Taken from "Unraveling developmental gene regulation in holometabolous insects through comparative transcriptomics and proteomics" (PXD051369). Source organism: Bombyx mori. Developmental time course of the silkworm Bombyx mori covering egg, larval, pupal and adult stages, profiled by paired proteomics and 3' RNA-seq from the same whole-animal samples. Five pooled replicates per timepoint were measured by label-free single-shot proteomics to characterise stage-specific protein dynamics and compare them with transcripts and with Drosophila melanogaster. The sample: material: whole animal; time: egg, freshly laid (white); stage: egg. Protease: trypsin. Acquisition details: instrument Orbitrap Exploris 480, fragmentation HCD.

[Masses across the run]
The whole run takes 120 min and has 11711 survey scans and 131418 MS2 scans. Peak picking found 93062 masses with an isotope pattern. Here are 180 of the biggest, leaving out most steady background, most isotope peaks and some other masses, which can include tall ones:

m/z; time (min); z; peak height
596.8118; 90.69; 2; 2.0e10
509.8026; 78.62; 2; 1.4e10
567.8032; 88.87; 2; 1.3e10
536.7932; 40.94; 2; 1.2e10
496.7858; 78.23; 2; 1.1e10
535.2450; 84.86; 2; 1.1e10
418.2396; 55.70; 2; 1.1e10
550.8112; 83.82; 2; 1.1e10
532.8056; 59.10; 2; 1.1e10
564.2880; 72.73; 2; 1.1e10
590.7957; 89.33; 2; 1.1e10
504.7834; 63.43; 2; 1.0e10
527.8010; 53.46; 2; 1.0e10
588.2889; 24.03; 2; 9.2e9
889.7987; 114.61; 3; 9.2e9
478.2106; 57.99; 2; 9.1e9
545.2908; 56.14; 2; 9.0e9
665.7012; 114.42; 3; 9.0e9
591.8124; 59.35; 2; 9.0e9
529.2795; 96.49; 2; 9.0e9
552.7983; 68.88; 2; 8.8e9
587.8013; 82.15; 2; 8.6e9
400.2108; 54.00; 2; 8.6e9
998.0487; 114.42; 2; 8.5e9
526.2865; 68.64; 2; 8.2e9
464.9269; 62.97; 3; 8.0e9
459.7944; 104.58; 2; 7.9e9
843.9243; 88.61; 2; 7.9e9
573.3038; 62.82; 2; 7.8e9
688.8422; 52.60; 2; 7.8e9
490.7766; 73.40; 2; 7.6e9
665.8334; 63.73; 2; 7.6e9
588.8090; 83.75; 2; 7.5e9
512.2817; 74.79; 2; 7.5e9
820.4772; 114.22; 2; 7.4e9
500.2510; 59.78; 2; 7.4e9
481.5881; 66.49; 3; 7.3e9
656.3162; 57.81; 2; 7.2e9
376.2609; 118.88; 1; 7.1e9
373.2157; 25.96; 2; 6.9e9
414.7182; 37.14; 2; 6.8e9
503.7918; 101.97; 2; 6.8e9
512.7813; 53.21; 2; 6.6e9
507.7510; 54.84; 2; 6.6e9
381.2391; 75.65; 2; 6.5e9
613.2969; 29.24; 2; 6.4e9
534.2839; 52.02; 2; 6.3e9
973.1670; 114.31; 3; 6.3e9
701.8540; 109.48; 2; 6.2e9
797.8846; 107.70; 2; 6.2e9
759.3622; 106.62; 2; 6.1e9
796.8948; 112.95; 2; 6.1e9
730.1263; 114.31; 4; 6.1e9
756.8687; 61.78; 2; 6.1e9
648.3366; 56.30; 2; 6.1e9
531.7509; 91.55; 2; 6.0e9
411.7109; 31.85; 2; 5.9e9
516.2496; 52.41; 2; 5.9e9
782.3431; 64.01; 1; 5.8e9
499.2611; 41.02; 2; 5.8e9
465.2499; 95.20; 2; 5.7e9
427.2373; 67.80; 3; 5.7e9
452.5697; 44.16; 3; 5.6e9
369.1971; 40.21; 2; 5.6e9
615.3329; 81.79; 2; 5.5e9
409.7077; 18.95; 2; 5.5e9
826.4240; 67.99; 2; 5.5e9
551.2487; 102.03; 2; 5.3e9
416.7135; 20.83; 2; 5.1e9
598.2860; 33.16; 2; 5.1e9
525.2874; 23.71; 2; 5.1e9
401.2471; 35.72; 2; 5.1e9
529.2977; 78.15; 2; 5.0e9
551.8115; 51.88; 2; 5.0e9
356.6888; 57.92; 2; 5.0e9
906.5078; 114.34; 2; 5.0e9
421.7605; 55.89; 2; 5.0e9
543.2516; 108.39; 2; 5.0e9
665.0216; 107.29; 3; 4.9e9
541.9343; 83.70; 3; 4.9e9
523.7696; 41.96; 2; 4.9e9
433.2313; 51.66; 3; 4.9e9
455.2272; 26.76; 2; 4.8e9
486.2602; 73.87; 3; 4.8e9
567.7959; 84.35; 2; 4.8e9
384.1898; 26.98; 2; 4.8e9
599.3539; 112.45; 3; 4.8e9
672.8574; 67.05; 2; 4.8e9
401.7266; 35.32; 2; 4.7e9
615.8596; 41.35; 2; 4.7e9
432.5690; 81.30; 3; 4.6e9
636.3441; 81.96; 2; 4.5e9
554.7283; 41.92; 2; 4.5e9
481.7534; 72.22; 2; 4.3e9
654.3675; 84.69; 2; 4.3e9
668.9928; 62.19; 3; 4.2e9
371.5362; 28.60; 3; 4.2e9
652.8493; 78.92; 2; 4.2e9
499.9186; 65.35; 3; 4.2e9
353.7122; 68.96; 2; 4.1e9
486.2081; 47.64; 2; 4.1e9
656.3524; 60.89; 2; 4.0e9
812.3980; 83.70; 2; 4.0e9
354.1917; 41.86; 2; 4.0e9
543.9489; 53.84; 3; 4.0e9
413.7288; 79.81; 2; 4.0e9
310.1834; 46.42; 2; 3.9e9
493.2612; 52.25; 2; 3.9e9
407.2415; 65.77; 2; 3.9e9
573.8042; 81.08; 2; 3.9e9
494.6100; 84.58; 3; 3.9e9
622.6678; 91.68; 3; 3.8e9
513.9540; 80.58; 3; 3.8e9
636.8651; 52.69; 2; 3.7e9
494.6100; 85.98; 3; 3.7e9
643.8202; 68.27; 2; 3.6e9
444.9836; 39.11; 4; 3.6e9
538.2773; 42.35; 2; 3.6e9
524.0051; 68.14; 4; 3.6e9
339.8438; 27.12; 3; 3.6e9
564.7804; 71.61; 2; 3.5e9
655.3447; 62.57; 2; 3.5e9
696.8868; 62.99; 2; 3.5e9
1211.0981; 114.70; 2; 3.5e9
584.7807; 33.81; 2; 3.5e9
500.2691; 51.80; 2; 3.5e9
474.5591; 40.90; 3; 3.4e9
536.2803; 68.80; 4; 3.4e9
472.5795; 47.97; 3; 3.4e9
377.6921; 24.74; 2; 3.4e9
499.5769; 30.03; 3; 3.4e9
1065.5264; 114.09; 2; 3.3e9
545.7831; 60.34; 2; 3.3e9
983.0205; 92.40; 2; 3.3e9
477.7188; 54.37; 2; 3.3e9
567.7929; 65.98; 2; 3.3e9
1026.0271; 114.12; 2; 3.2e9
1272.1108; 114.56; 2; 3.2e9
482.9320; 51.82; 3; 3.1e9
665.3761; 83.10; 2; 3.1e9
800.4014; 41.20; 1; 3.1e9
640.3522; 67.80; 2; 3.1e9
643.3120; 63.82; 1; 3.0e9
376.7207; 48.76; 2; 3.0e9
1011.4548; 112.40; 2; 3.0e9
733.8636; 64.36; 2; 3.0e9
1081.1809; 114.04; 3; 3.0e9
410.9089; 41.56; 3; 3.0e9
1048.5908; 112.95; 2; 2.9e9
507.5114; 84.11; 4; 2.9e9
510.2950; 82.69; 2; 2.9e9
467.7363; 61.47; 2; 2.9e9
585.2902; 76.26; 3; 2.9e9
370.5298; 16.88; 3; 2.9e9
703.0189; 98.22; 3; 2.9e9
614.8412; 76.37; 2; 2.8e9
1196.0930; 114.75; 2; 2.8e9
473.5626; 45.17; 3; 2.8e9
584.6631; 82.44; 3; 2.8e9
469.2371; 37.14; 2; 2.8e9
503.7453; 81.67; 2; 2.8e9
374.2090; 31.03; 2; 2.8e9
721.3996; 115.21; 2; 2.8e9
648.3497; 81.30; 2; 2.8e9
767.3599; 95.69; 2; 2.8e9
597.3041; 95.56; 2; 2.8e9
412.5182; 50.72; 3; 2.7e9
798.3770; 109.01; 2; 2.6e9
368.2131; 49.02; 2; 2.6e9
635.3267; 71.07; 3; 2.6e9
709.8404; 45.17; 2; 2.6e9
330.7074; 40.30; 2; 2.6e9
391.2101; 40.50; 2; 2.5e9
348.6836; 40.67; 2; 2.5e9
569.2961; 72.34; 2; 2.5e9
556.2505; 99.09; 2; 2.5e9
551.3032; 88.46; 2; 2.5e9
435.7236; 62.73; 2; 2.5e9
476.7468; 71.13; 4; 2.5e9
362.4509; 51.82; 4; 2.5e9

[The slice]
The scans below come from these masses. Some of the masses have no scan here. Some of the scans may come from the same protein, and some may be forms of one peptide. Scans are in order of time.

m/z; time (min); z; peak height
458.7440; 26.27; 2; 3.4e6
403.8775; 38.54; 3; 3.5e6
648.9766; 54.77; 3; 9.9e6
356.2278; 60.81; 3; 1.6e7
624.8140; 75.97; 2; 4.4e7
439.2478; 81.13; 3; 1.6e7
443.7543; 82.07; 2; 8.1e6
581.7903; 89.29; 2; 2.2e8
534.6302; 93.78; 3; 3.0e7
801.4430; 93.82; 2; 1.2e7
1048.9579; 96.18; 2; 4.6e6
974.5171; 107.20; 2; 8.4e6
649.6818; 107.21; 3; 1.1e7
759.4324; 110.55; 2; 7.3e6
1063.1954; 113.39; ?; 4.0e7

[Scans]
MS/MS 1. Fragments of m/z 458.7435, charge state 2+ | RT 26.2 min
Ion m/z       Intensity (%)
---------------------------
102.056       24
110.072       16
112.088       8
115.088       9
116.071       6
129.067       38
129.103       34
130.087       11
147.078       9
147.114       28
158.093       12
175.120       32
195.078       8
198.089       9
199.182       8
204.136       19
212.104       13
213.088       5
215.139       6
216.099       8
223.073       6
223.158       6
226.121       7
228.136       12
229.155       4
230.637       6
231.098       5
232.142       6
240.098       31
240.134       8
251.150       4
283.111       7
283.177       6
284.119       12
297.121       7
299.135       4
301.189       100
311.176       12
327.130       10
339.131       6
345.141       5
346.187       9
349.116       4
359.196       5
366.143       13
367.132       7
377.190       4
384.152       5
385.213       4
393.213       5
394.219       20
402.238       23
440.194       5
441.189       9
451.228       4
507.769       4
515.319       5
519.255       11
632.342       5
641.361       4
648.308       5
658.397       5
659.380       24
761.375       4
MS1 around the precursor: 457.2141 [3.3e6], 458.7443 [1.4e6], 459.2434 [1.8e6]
Suggested sequence: EQGSLTPGK - 99%
From: Uncharacterized protein (101737963, A0A8R2ANB9)
Fragment assignments: y3 at 301.189, y1-H2O at 129.103, b2-H2O at 240.098, y1 at 147.114, y7 at 659.380, a1 at 102.056, y4 at 402.238, y8++ at 394.219, y2 at 204.136, y1-NH3 at 130.087, b3-H2O at 297.121, y3-H2O at 283.177, LT internal at 215.139, b4-H2O at 384.152, GSLT internal at 359.196, y5 at 515.319, y4-NH3 at 385.213, y7-H2O at 641.361

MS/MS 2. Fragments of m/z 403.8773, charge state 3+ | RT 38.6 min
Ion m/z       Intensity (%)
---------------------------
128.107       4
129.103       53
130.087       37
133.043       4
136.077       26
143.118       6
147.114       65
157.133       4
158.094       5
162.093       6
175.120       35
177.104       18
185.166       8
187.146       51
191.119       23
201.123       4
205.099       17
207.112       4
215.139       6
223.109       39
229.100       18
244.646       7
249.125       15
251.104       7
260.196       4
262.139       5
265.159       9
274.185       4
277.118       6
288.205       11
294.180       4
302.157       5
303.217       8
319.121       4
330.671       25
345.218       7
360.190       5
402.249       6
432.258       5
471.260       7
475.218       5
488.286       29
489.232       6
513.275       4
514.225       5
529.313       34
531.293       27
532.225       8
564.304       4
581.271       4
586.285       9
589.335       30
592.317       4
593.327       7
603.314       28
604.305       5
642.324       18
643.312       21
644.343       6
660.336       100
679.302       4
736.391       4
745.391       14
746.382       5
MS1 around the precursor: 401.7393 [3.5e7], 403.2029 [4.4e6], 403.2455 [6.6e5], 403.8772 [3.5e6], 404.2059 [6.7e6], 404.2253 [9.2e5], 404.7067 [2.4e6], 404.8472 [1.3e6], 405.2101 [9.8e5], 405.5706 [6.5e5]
Suggested sequence: TLSYTDPEKR - 99%
From: Salivary secreted peptide (A0A8R2APW2)
Fragment assignments: a2 at 187.146, y1 at 175.120, y4 at 529.313, imm Y at 136.077, y6 at 745.391, y4++ at 265.159, y2 at 303.217, y5 at 644.343, b2 at 215.139, y1-NH3 at 158.094, y3 at 432.258

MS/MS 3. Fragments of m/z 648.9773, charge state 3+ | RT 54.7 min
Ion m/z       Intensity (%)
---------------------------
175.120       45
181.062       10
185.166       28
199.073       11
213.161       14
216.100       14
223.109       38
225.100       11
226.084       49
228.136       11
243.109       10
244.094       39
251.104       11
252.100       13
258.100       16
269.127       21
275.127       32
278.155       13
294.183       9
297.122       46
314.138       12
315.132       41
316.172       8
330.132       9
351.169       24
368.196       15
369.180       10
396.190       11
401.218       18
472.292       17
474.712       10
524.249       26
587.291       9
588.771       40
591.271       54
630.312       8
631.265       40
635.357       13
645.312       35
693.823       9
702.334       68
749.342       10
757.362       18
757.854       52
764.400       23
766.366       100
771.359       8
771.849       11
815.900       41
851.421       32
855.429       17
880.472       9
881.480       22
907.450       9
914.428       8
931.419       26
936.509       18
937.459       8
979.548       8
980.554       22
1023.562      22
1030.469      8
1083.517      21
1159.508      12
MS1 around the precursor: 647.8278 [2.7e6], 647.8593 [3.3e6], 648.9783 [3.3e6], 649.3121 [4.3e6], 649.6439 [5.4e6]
Suggested sequence: ENAVQNIEVC[Carbamidomethyl]C[Carbamidomethyl]ARPER - 99%
From: Uncharacterized protein (101737963, A0A8R2ANB9)
Fragment assignments: y12++ at 766.366, y11++ at 702.334, y12-NH3++ at 757.854, b2-H2O at 226.084, b3-H2O at 297.122, y1 at 175.120, y13++ at 815.900, b3 at 315.132, y9++ at 588.771, b2 at 244.094, y10++ at 645.312, y14++ at 851.421, y8++ at 524.249, y3 at 401.218, y12-H2O++ at 757.362, a2 at 216.100, y9-NH3 at 1159.508, VQ internal at 228.136, b4-H2O at 396.190, QN internal at 243.109, y7++ at 474.712, y11-NH3++ at 693.823, y8-NH3 at 1030.469, y6-NH3 at 771.359

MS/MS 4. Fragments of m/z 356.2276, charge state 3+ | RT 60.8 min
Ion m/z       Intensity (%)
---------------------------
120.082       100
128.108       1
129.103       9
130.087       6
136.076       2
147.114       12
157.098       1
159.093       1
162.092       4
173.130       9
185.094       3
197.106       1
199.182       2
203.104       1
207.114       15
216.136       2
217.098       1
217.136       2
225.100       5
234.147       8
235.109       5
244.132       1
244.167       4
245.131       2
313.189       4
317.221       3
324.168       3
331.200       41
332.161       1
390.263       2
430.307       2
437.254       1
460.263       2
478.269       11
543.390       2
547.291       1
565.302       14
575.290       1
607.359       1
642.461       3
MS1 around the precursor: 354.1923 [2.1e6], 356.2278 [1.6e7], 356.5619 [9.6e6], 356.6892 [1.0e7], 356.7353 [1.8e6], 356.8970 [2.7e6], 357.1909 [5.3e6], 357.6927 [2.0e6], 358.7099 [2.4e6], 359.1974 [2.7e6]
Suggested sequence: TVSHVIIGLK - 90%
From: RuvB-like helicase (101739823, A0A8R1WGY9)
Fragment assignments: y1 at 147.114, y1-H2O at 129.103, a2 at 173.130, y1-NH3 at 130.087, y3 at 317.221, y6 at 642.461, y5 at 543.390, y4 at 430.307, y7++ at 390.263

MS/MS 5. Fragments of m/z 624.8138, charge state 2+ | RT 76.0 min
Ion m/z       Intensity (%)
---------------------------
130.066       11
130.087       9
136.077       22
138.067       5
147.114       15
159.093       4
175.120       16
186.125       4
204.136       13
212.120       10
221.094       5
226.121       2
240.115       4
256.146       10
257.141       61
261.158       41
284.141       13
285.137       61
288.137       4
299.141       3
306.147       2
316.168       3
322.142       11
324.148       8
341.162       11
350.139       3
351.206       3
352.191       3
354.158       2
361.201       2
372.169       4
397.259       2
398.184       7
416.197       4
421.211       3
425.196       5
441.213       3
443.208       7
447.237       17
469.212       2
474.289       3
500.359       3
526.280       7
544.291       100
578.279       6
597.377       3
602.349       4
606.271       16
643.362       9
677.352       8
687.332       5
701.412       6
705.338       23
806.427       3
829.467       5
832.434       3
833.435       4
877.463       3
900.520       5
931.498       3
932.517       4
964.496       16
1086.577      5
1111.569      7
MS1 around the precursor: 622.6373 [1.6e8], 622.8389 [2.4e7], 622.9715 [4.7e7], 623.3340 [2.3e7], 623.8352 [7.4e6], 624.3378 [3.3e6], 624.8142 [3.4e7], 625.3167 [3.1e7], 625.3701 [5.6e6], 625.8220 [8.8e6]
Suggested sequence: HFSAYVPWGGK - 99%
From: Uncharacterized protein (101737963, A0A8R2ANB9)
Fragment assignments: y5 at 544.291, a2 at 257.141, b2 at 285.137, y3 at 261.158, b6 at 705.338, imm Y at 136.077, y4 at 447.237, b5 at 606.271, y9 at 964.496, y1 at 147.114, PW internal at 284.141, y2 at 204.136, PWG internal at 341.162, SAY internal at 322.142, PW-CO internal at 256.146, y1-NH3 at 130.087, y6 at 643.362, b4 at 443.208, y10 at 1111.569, PWGG internal at 398.184, a5 at 578.279, b4-H2O at 425.196, b6-H2O at 687.332, b3 at 372.169, y2-H2O at 186.125, imm W at 159.093, FSA-H2O internal at 288.137, y8 at 877.463, SAYV internal at 421.211, y7 at 806.427, FSAY internal at 469.212, FSA internal at 306.147, b3-H2O at 354.158

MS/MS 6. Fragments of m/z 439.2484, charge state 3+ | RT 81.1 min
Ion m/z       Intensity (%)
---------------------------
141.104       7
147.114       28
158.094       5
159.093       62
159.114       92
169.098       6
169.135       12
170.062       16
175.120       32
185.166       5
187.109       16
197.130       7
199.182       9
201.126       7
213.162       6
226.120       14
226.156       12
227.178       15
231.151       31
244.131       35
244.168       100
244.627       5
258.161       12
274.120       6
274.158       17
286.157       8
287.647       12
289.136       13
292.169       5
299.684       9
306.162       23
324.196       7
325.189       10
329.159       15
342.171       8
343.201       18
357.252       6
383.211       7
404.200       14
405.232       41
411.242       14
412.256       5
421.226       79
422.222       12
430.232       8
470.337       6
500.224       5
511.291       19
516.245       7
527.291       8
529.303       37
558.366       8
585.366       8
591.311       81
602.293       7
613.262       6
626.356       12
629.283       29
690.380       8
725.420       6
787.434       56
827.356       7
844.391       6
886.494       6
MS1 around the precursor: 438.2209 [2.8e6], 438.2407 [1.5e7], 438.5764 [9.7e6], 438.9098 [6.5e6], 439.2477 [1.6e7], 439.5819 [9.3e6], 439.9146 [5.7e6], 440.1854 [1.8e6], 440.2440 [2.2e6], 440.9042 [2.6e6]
Suggested sequence: SVDKVPVWVMR - 99%
From: Uroporphyrinogen decarboxylase (A0A8R2ALX9)
Fragment assignments: a2 at 159.114, y4 at 591.311, imm W at 159.093, y6 at 787.434, y3 at 405.232, b5 at 529.303, DK internal at 244.131, y1 at 175.120, y2 at 306.162, b5-H2O at 511.291, VDK internal at 343.201, b2 at 187.109, y2-NH3 at 289.136, b6 at 626.356, VP-CO internal at 169.135, VW-CO internal at 258.161, y4-NH3++ at 287.647, y5 at 690.380, b4 at 430.232, VW internal at 286.157, PVW internal at 383.211, VP internal at 197.130, b7 at 725.420, b2-H2O at 169.098, y7 at 886.494, y1-NH3 at 158.094
Probably co-isolated: GRDWNVDLIPK/3 at m/z 438.24, with y1 at 147.114, y2 at 244.168, b3 at 329.159, y3 at 357.252, y4 at 470.337, y5 at 585.366, b5 at 629.283

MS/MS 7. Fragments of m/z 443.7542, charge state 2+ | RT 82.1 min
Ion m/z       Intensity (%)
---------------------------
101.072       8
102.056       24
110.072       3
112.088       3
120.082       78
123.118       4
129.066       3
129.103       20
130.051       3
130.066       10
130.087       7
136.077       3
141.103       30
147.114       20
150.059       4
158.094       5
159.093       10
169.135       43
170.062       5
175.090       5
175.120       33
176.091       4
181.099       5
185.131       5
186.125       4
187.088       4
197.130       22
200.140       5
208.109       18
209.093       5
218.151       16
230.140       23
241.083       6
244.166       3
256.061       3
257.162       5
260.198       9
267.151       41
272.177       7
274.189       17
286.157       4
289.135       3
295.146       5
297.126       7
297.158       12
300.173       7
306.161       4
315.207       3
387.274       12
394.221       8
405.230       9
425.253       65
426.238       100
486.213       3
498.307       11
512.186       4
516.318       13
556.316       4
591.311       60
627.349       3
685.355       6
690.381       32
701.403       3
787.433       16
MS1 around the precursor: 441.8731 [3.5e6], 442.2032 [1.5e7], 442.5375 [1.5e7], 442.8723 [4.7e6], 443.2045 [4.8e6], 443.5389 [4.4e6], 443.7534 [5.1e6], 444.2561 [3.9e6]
Compared with scan 6, the neutral mass is about 429.23 Da lighter. Shared peaks include that scan's y1, y2, y3, y4, y5 and y6. Moved by the same mass: scan 6's b6 to 197.130 (b2 here).
Suggested sequence: VPVWVMR - 99%
From: Uroporphyrinogen decarboxylase (A0A8R2ALX9)
Fragment assignments: y4 at 591.311, a2 at 169.135, y1 at 175.120, y5 at 690.381, b2 at 197.130, y6 at 787.433, imm W at 159.093, y3 at 405.230, y6++ at 394.221, y1-NH3 at 158.094, y2 at 306.161, y2-NH3 at 289.135, imm R-NH3 at 112.088

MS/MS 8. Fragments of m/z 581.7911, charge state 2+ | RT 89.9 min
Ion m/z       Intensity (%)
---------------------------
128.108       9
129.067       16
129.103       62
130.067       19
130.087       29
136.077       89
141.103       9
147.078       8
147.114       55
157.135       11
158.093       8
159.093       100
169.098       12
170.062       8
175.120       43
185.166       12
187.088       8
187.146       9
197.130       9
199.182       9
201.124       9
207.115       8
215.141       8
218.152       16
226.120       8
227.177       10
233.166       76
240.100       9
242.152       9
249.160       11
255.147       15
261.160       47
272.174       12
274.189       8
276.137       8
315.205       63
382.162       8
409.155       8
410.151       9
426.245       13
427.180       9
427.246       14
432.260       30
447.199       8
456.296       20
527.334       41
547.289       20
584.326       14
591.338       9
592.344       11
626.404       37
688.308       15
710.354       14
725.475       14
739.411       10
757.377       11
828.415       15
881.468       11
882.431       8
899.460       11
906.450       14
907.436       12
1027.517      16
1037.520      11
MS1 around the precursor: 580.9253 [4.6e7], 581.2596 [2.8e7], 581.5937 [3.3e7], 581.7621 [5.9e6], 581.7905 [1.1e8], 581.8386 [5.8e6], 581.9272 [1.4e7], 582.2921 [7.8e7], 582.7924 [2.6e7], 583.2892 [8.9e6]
Suggested sequence: unassigned

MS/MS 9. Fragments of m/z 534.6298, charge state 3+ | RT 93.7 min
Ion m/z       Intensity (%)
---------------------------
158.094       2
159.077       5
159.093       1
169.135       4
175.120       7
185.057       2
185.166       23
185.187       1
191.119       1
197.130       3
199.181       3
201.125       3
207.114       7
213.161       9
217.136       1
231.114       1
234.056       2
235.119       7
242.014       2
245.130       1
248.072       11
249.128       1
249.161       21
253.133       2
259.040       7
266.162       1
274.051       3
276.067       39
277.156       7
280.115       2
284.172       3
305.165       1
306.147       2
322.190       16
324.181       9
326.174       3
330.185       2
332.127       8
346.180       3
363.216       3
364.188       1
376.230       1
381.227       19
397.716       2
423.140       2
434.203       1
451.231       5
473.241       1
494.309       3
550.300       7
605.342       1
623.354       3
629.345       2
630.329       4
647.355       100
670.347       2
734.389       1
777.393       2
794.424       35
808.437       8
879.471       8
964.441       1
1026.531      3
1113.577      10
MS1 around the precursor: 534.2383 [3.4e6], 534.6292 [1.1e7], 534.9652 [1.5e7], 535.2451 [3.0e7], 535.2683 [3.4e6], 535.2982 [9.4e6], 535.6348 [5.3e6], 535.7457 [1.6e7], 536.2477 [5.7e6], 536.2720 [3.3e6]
Suggested sequence: VLYISFAGQELPHK - 99%
From: Uncharacterized protein (101737963, A0A8R2ANB9)
Fragment assignments: a2 at 185.166, y3 at 381.227, y10 at 1113.577, b2 at 213.161, y7 at 808.437, y8 at 879.471, y9 at 1026.531, y2 at 284.172, y3-H2O at 363.216, y5 at 623.354, y4 at 494.309, YIS-H2O internal at 346.180, SFA internal at 306.147, y2-H2O at 266.162, b3 at 376.230, y3++ at 191.119, YIS internal at 364.188, y5-H2O at 605.342, y6-NH3 at 734.389
Probably co-isolated: DC[Carbamidomethyl]FPVEFR/2 at m/z 535.25, with y1 at 175.120, b2 at 276.067, y2 at 322.190, y3 at 451.231, y4 at 550.300, y5 at 647.355, y6 at 794.424

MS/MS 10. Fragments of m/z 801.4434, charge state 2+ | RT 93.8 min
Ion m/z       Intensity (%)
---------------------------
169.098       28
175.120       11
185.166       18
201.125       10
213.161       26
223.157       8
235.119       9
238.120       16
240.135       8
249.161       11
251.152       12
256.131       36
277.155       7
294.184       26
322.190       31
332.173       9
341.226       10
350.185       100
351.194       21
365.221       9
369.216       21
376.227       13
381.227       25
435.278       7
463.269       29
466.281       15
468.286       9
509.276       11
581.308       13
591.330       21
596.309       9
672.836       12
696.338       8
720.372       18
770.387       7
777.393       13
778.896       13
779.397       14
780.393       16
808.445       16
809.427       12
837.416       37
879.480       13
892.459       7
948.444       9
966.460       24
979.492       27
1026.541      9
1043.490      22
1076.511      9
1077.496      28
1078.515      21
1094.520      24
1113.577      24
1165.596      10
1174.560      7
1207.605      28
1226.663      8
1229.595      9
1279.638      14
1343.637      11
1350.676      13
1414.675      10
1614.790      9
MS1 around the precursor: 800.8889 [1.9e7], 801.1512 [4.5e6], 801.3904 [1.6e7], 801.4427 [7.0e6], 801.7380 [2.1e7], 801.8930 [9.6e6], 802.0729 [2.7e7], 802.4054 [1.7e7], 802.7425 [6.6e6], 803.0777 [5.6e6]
The same neutral mass as scan 9, in a different charge state and at about the same time. The peaks in common include scan 9's b2, b3, y3, y7, y8, y9 and y10.
Suggested sequence: VLYISFAGQELPHK - 90%
From: Uncharacterized protein (101737963, A0A8R2ANB9)
Fragment assignments: b2 at 213.161, y3 at 381.227, y10 at 1113.577, a2 at 185.166, y7 at 808.445, y8 at 879.480, b3 at 376.227, y9 at 1026.541, y11 at 1226.663

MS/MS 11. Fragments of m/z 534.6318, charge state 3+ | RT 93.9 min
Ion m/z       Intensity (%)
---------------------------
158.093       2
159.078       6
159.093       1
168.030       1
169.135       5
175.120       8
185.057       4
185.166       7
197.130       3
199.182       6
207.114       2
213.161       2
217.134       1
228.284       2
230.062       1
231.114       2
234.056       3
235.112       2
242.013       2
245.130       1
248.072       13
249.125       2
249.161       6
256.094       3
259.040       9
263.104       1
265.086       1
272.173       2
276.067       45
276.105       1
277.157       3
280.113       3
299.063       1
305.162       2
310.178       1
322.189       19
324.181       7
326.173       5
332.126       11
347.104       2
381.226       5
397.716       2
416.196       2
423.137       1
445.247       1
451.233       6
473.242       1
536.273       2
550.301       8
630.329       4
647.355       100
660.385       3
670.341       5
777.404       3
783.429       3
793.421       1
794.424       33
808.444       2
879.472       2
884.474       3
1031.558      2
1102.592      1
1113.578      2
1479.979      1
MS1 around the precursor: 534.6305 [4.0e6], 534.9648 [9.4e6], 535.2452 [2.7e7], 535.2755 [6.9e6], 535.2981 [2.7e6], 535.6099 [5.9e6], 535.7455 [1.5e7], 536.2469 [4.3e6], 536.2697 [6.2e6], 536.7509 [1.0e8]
The same neutral mass as scan 10, at another charge and at about the same time. Recurring here: scan 10's b2, y3, y7, y8 and y10.
Suggested sequence: VLYISFAGQELPHK - 90%
From: Uncharacterized protein (101737963, A0A8R2ANB9)
Fragment assignments: a2 at 185.166, y3 at 381.226, y7 at 808.444, b2 at 213.161, y8 at 879.472, y10 at 1113.578
Probably co-isolated: DC[Carbamidomethyl]FPVEFR/2 at m/z 535.25, with y1 at 175.120, b2 at 276.067, y2 at 322.189, b3 at 423.137, y3 at 451.233, y4 at 550.301, y5 at 647.355, y6 at 794.424

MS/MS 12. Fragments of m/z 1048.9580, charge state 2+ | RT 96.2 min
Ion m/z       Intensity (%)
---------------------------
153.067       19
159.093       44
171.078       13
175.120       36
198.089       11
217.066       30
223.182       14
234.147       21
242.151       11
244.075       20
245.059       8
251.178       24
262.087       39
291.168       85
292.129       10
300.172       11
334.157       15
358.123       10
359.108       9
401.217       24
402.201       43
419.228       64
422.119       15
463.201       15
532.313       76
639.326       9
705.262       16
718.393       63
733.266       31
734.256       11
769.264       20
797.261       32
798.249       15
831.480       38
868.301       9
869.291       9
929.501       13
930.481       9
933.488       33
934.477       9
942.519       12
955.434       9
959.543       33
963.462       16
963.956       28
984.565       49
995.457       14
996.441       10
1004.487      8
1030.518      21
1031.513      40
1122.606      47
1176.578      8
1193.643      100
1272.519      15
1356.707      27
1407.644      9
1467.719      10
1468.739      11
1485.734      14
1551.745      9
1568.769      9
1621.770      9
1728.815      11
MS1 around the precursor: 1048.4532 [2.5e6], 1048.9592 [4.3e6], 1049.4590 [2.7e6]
Suggested sequence: no reliable match

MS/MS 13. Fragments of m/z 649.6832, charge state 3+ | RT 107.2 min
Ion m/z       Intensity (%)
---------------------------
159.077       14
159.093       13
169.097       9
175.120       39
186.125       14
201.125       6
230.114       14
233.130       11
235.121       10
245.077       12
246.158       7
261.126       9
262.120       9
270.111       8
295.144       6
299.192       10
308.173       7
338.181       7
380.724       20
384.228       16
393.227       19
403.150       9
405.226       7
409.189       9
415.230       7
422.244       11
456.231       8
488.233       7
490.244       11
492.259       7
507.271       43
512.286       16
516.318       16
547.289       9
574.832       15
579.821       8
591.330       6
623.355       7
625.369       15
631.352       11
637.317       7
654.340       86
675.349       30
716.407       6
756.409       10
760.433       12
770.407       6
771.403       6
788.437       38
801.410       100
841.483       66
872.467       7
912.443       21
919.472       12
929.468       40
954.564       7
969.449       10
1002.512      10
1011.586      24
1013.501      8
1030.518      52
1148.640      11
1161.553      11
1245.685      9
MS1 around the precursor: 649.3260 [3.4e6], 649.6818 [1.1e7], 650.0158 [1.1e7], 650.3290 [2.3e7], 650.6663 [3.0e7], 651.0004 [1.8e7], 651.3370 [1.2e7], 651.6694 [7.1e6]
Suggested sequence: GTEDIVSPHGIPLDLLDR - 99%
From: RuvB-like helicase (101739823, A0A8R1WGY9)
Fragment assignments: y7 at 841.483, y1 at 175.120, y9 at 1011.586, y4 at 516.318, y10++ at 574.832, b2 at 159.077, y5 at 631.352, y10 at 1148.640, b4 at 403.150, y11 at 1245.685, b3-H2O at 270.111, y11++ at 623.355, PHGI internal at 405.226, b10-H2O++ at 488.233, y8 at 954.564, HGI internal at 308.173, y13++ at 716.407

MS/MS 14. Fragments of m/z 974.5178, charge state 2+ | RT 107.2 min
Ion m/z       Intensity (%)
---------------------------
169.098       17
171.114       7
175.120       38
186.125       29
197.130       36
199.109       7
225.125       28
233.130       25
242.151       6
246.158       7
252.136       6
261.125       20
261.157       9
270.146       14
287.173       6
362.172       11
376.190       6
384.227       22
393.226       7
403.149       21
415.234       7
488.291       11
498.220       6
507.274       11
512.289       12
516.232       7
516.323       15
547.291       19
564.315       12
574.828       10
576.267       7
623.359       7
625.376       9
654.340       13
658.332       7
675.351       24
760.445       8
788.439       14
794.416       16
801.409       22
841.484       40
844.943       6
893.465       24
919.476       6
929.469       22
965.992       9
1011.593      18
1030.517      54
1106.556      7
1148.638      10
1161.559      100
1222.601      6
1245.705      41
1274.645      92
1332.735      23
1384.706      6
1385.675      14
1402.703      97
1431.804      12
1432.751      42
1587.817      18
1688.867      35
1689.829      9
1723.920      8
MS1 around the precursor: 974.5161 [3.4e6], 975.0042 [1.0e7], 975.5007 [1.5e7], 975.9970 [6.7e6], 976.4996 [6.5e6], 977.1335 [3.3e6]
Suggested sequence: GTEDIVSPHGIPLDLLDR picked at isotope +1 - 99%
From: RuvB-like helicase (101739823, A0A8R1WGY9)
Fragment assignments: y11 at 1245.705, y7 at 841.484, y1 at 175.120, y12 at 1332.735, b4 at 403.149, y9 at 1011.593, y4 at 516.323, y13 at 1431.804, y10++ at 574.828, y10 at 1148.638, b11 at 1106.556, y11++ at 623.359, b5 at 516.232, b5-H2O at 498.220

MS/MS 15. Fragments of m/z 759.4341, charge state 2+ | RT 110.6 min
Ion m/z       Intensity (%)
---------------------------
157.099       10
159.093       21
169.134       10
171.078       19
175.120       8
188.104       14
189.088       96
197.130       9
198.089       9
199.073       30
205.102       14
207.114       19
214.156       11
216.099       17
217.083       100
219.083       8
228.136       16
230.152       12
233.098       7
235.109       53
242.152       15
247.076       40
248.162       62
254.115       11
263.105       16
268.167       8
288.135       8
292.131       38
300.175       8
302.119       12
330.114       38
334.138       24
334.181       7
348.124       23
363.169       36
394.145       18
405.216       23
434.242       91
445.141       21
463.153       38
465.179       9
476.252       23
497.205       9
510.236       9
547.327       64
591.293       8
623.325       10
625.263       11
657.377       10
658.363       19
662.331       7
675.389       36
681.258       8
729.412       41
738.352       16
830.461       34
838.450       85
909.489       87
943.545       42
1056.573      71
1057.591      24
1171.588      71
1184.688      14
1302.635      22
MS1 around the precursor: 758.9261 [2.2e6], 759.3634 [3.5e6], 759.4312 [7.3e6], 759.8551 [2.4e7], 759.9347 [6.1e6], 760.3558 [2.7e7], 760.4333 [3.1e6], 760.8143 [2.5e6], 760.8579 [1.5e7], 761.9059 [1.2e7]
Suggested sequence: YAVQLLTPAMLAAR - 90%
From: RuvB-like helicase (101739823, A0A8R1WGY9)
Fragment assignments: b2 at 235.109, y9 at 943.545, y7 at 729.412, y8 at 830.461, a2 at 207.114, y11 at 1184.688, y1 at 175.120, b3 at 334.181
Probably co-isolated: NTMDFAYQLWTK/2 at m/z 759.36, with b2 at 216.099, y2 at 248.162, y3 at 434.242, y4 at 547.327, y5 at 675.389, y6 at 838.450, y7 at 909.489, y9 at 1171.588, y10 at 1302.635

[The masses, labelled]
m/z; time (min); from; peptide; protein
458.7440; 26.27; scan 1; EQGSLTPGK; Uncharacterized protein (A0A8R2ANB9)
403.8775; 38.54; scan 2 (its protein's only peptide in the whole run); TLSYTDPEKR; Salivary secreted peptide (A0A8R2APW2) (rests on one peptide)
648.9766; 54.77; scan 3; ENAVQNIEVC[Carbamidomethyl]C[Carbamidomethyl]ARPER; Uncharacterized protein (A0A8R2ANB9)
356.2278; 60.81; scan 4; TVSHVIIGLK; RuvB-like helicase (A0A8R1WGY9)
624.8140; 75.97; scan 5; HFSAYVPWGGK; Uncharacterized protein (A0A8R2ANB9)
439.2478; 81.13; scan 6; SVDKVPVWVMR; Uroporphyrinogen decarboxylase (A0A8R2ALX9)
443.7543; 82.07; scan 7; VPVWVMR; Uroporphyrinogen decarboxylase (A0A8R2ALX9)
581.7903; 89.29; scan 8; unknown; -
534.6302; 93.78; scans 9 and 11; VLYISFAGQELPHK; Uncharacterized protein (A0A8R2ANB9)
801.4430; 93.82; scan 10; VLYISFAGQELPHK; Uncharacterized protein (A0A8R2ANB9)
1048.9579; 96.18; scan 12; unknown; -
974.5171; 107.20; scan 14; GTEDIVSPHGIPLDLLDR picked at isotope +1; RuvB-like helicase (A0A8R1WGY9)
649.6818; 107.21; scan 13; GTEDIVSPHGIPLDLLDR; RuvB-like helicase (A0A8R1WGY9)
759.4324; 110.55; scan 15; YAVQLLTPAMLAAR; RuvB-like helicase (A0A8R1WGY9)
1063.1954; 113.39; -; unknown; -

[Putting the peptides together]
- Scans 1, 3, 5, 9, 10 and 11: 4 peptides of Uncharacterized protein (101737963, A0A8R2ANB9). These scans cover residues 154-180, 214-222 and 229-242 of its 250 residues.
- Scans 4, 13, 14 and 15: 3 peptides of RuvB-like helicase (101739823, A0A8R1WGY9). These scans cover residues 153-162, 340-357 and 405-418 of its 456 residues.
- Scans 6 and 7: 2 peptides of Uroporphyrinogen decarboxylase (A0A8R2ALX9). These scans cover residues 24-34 of its 358 residues.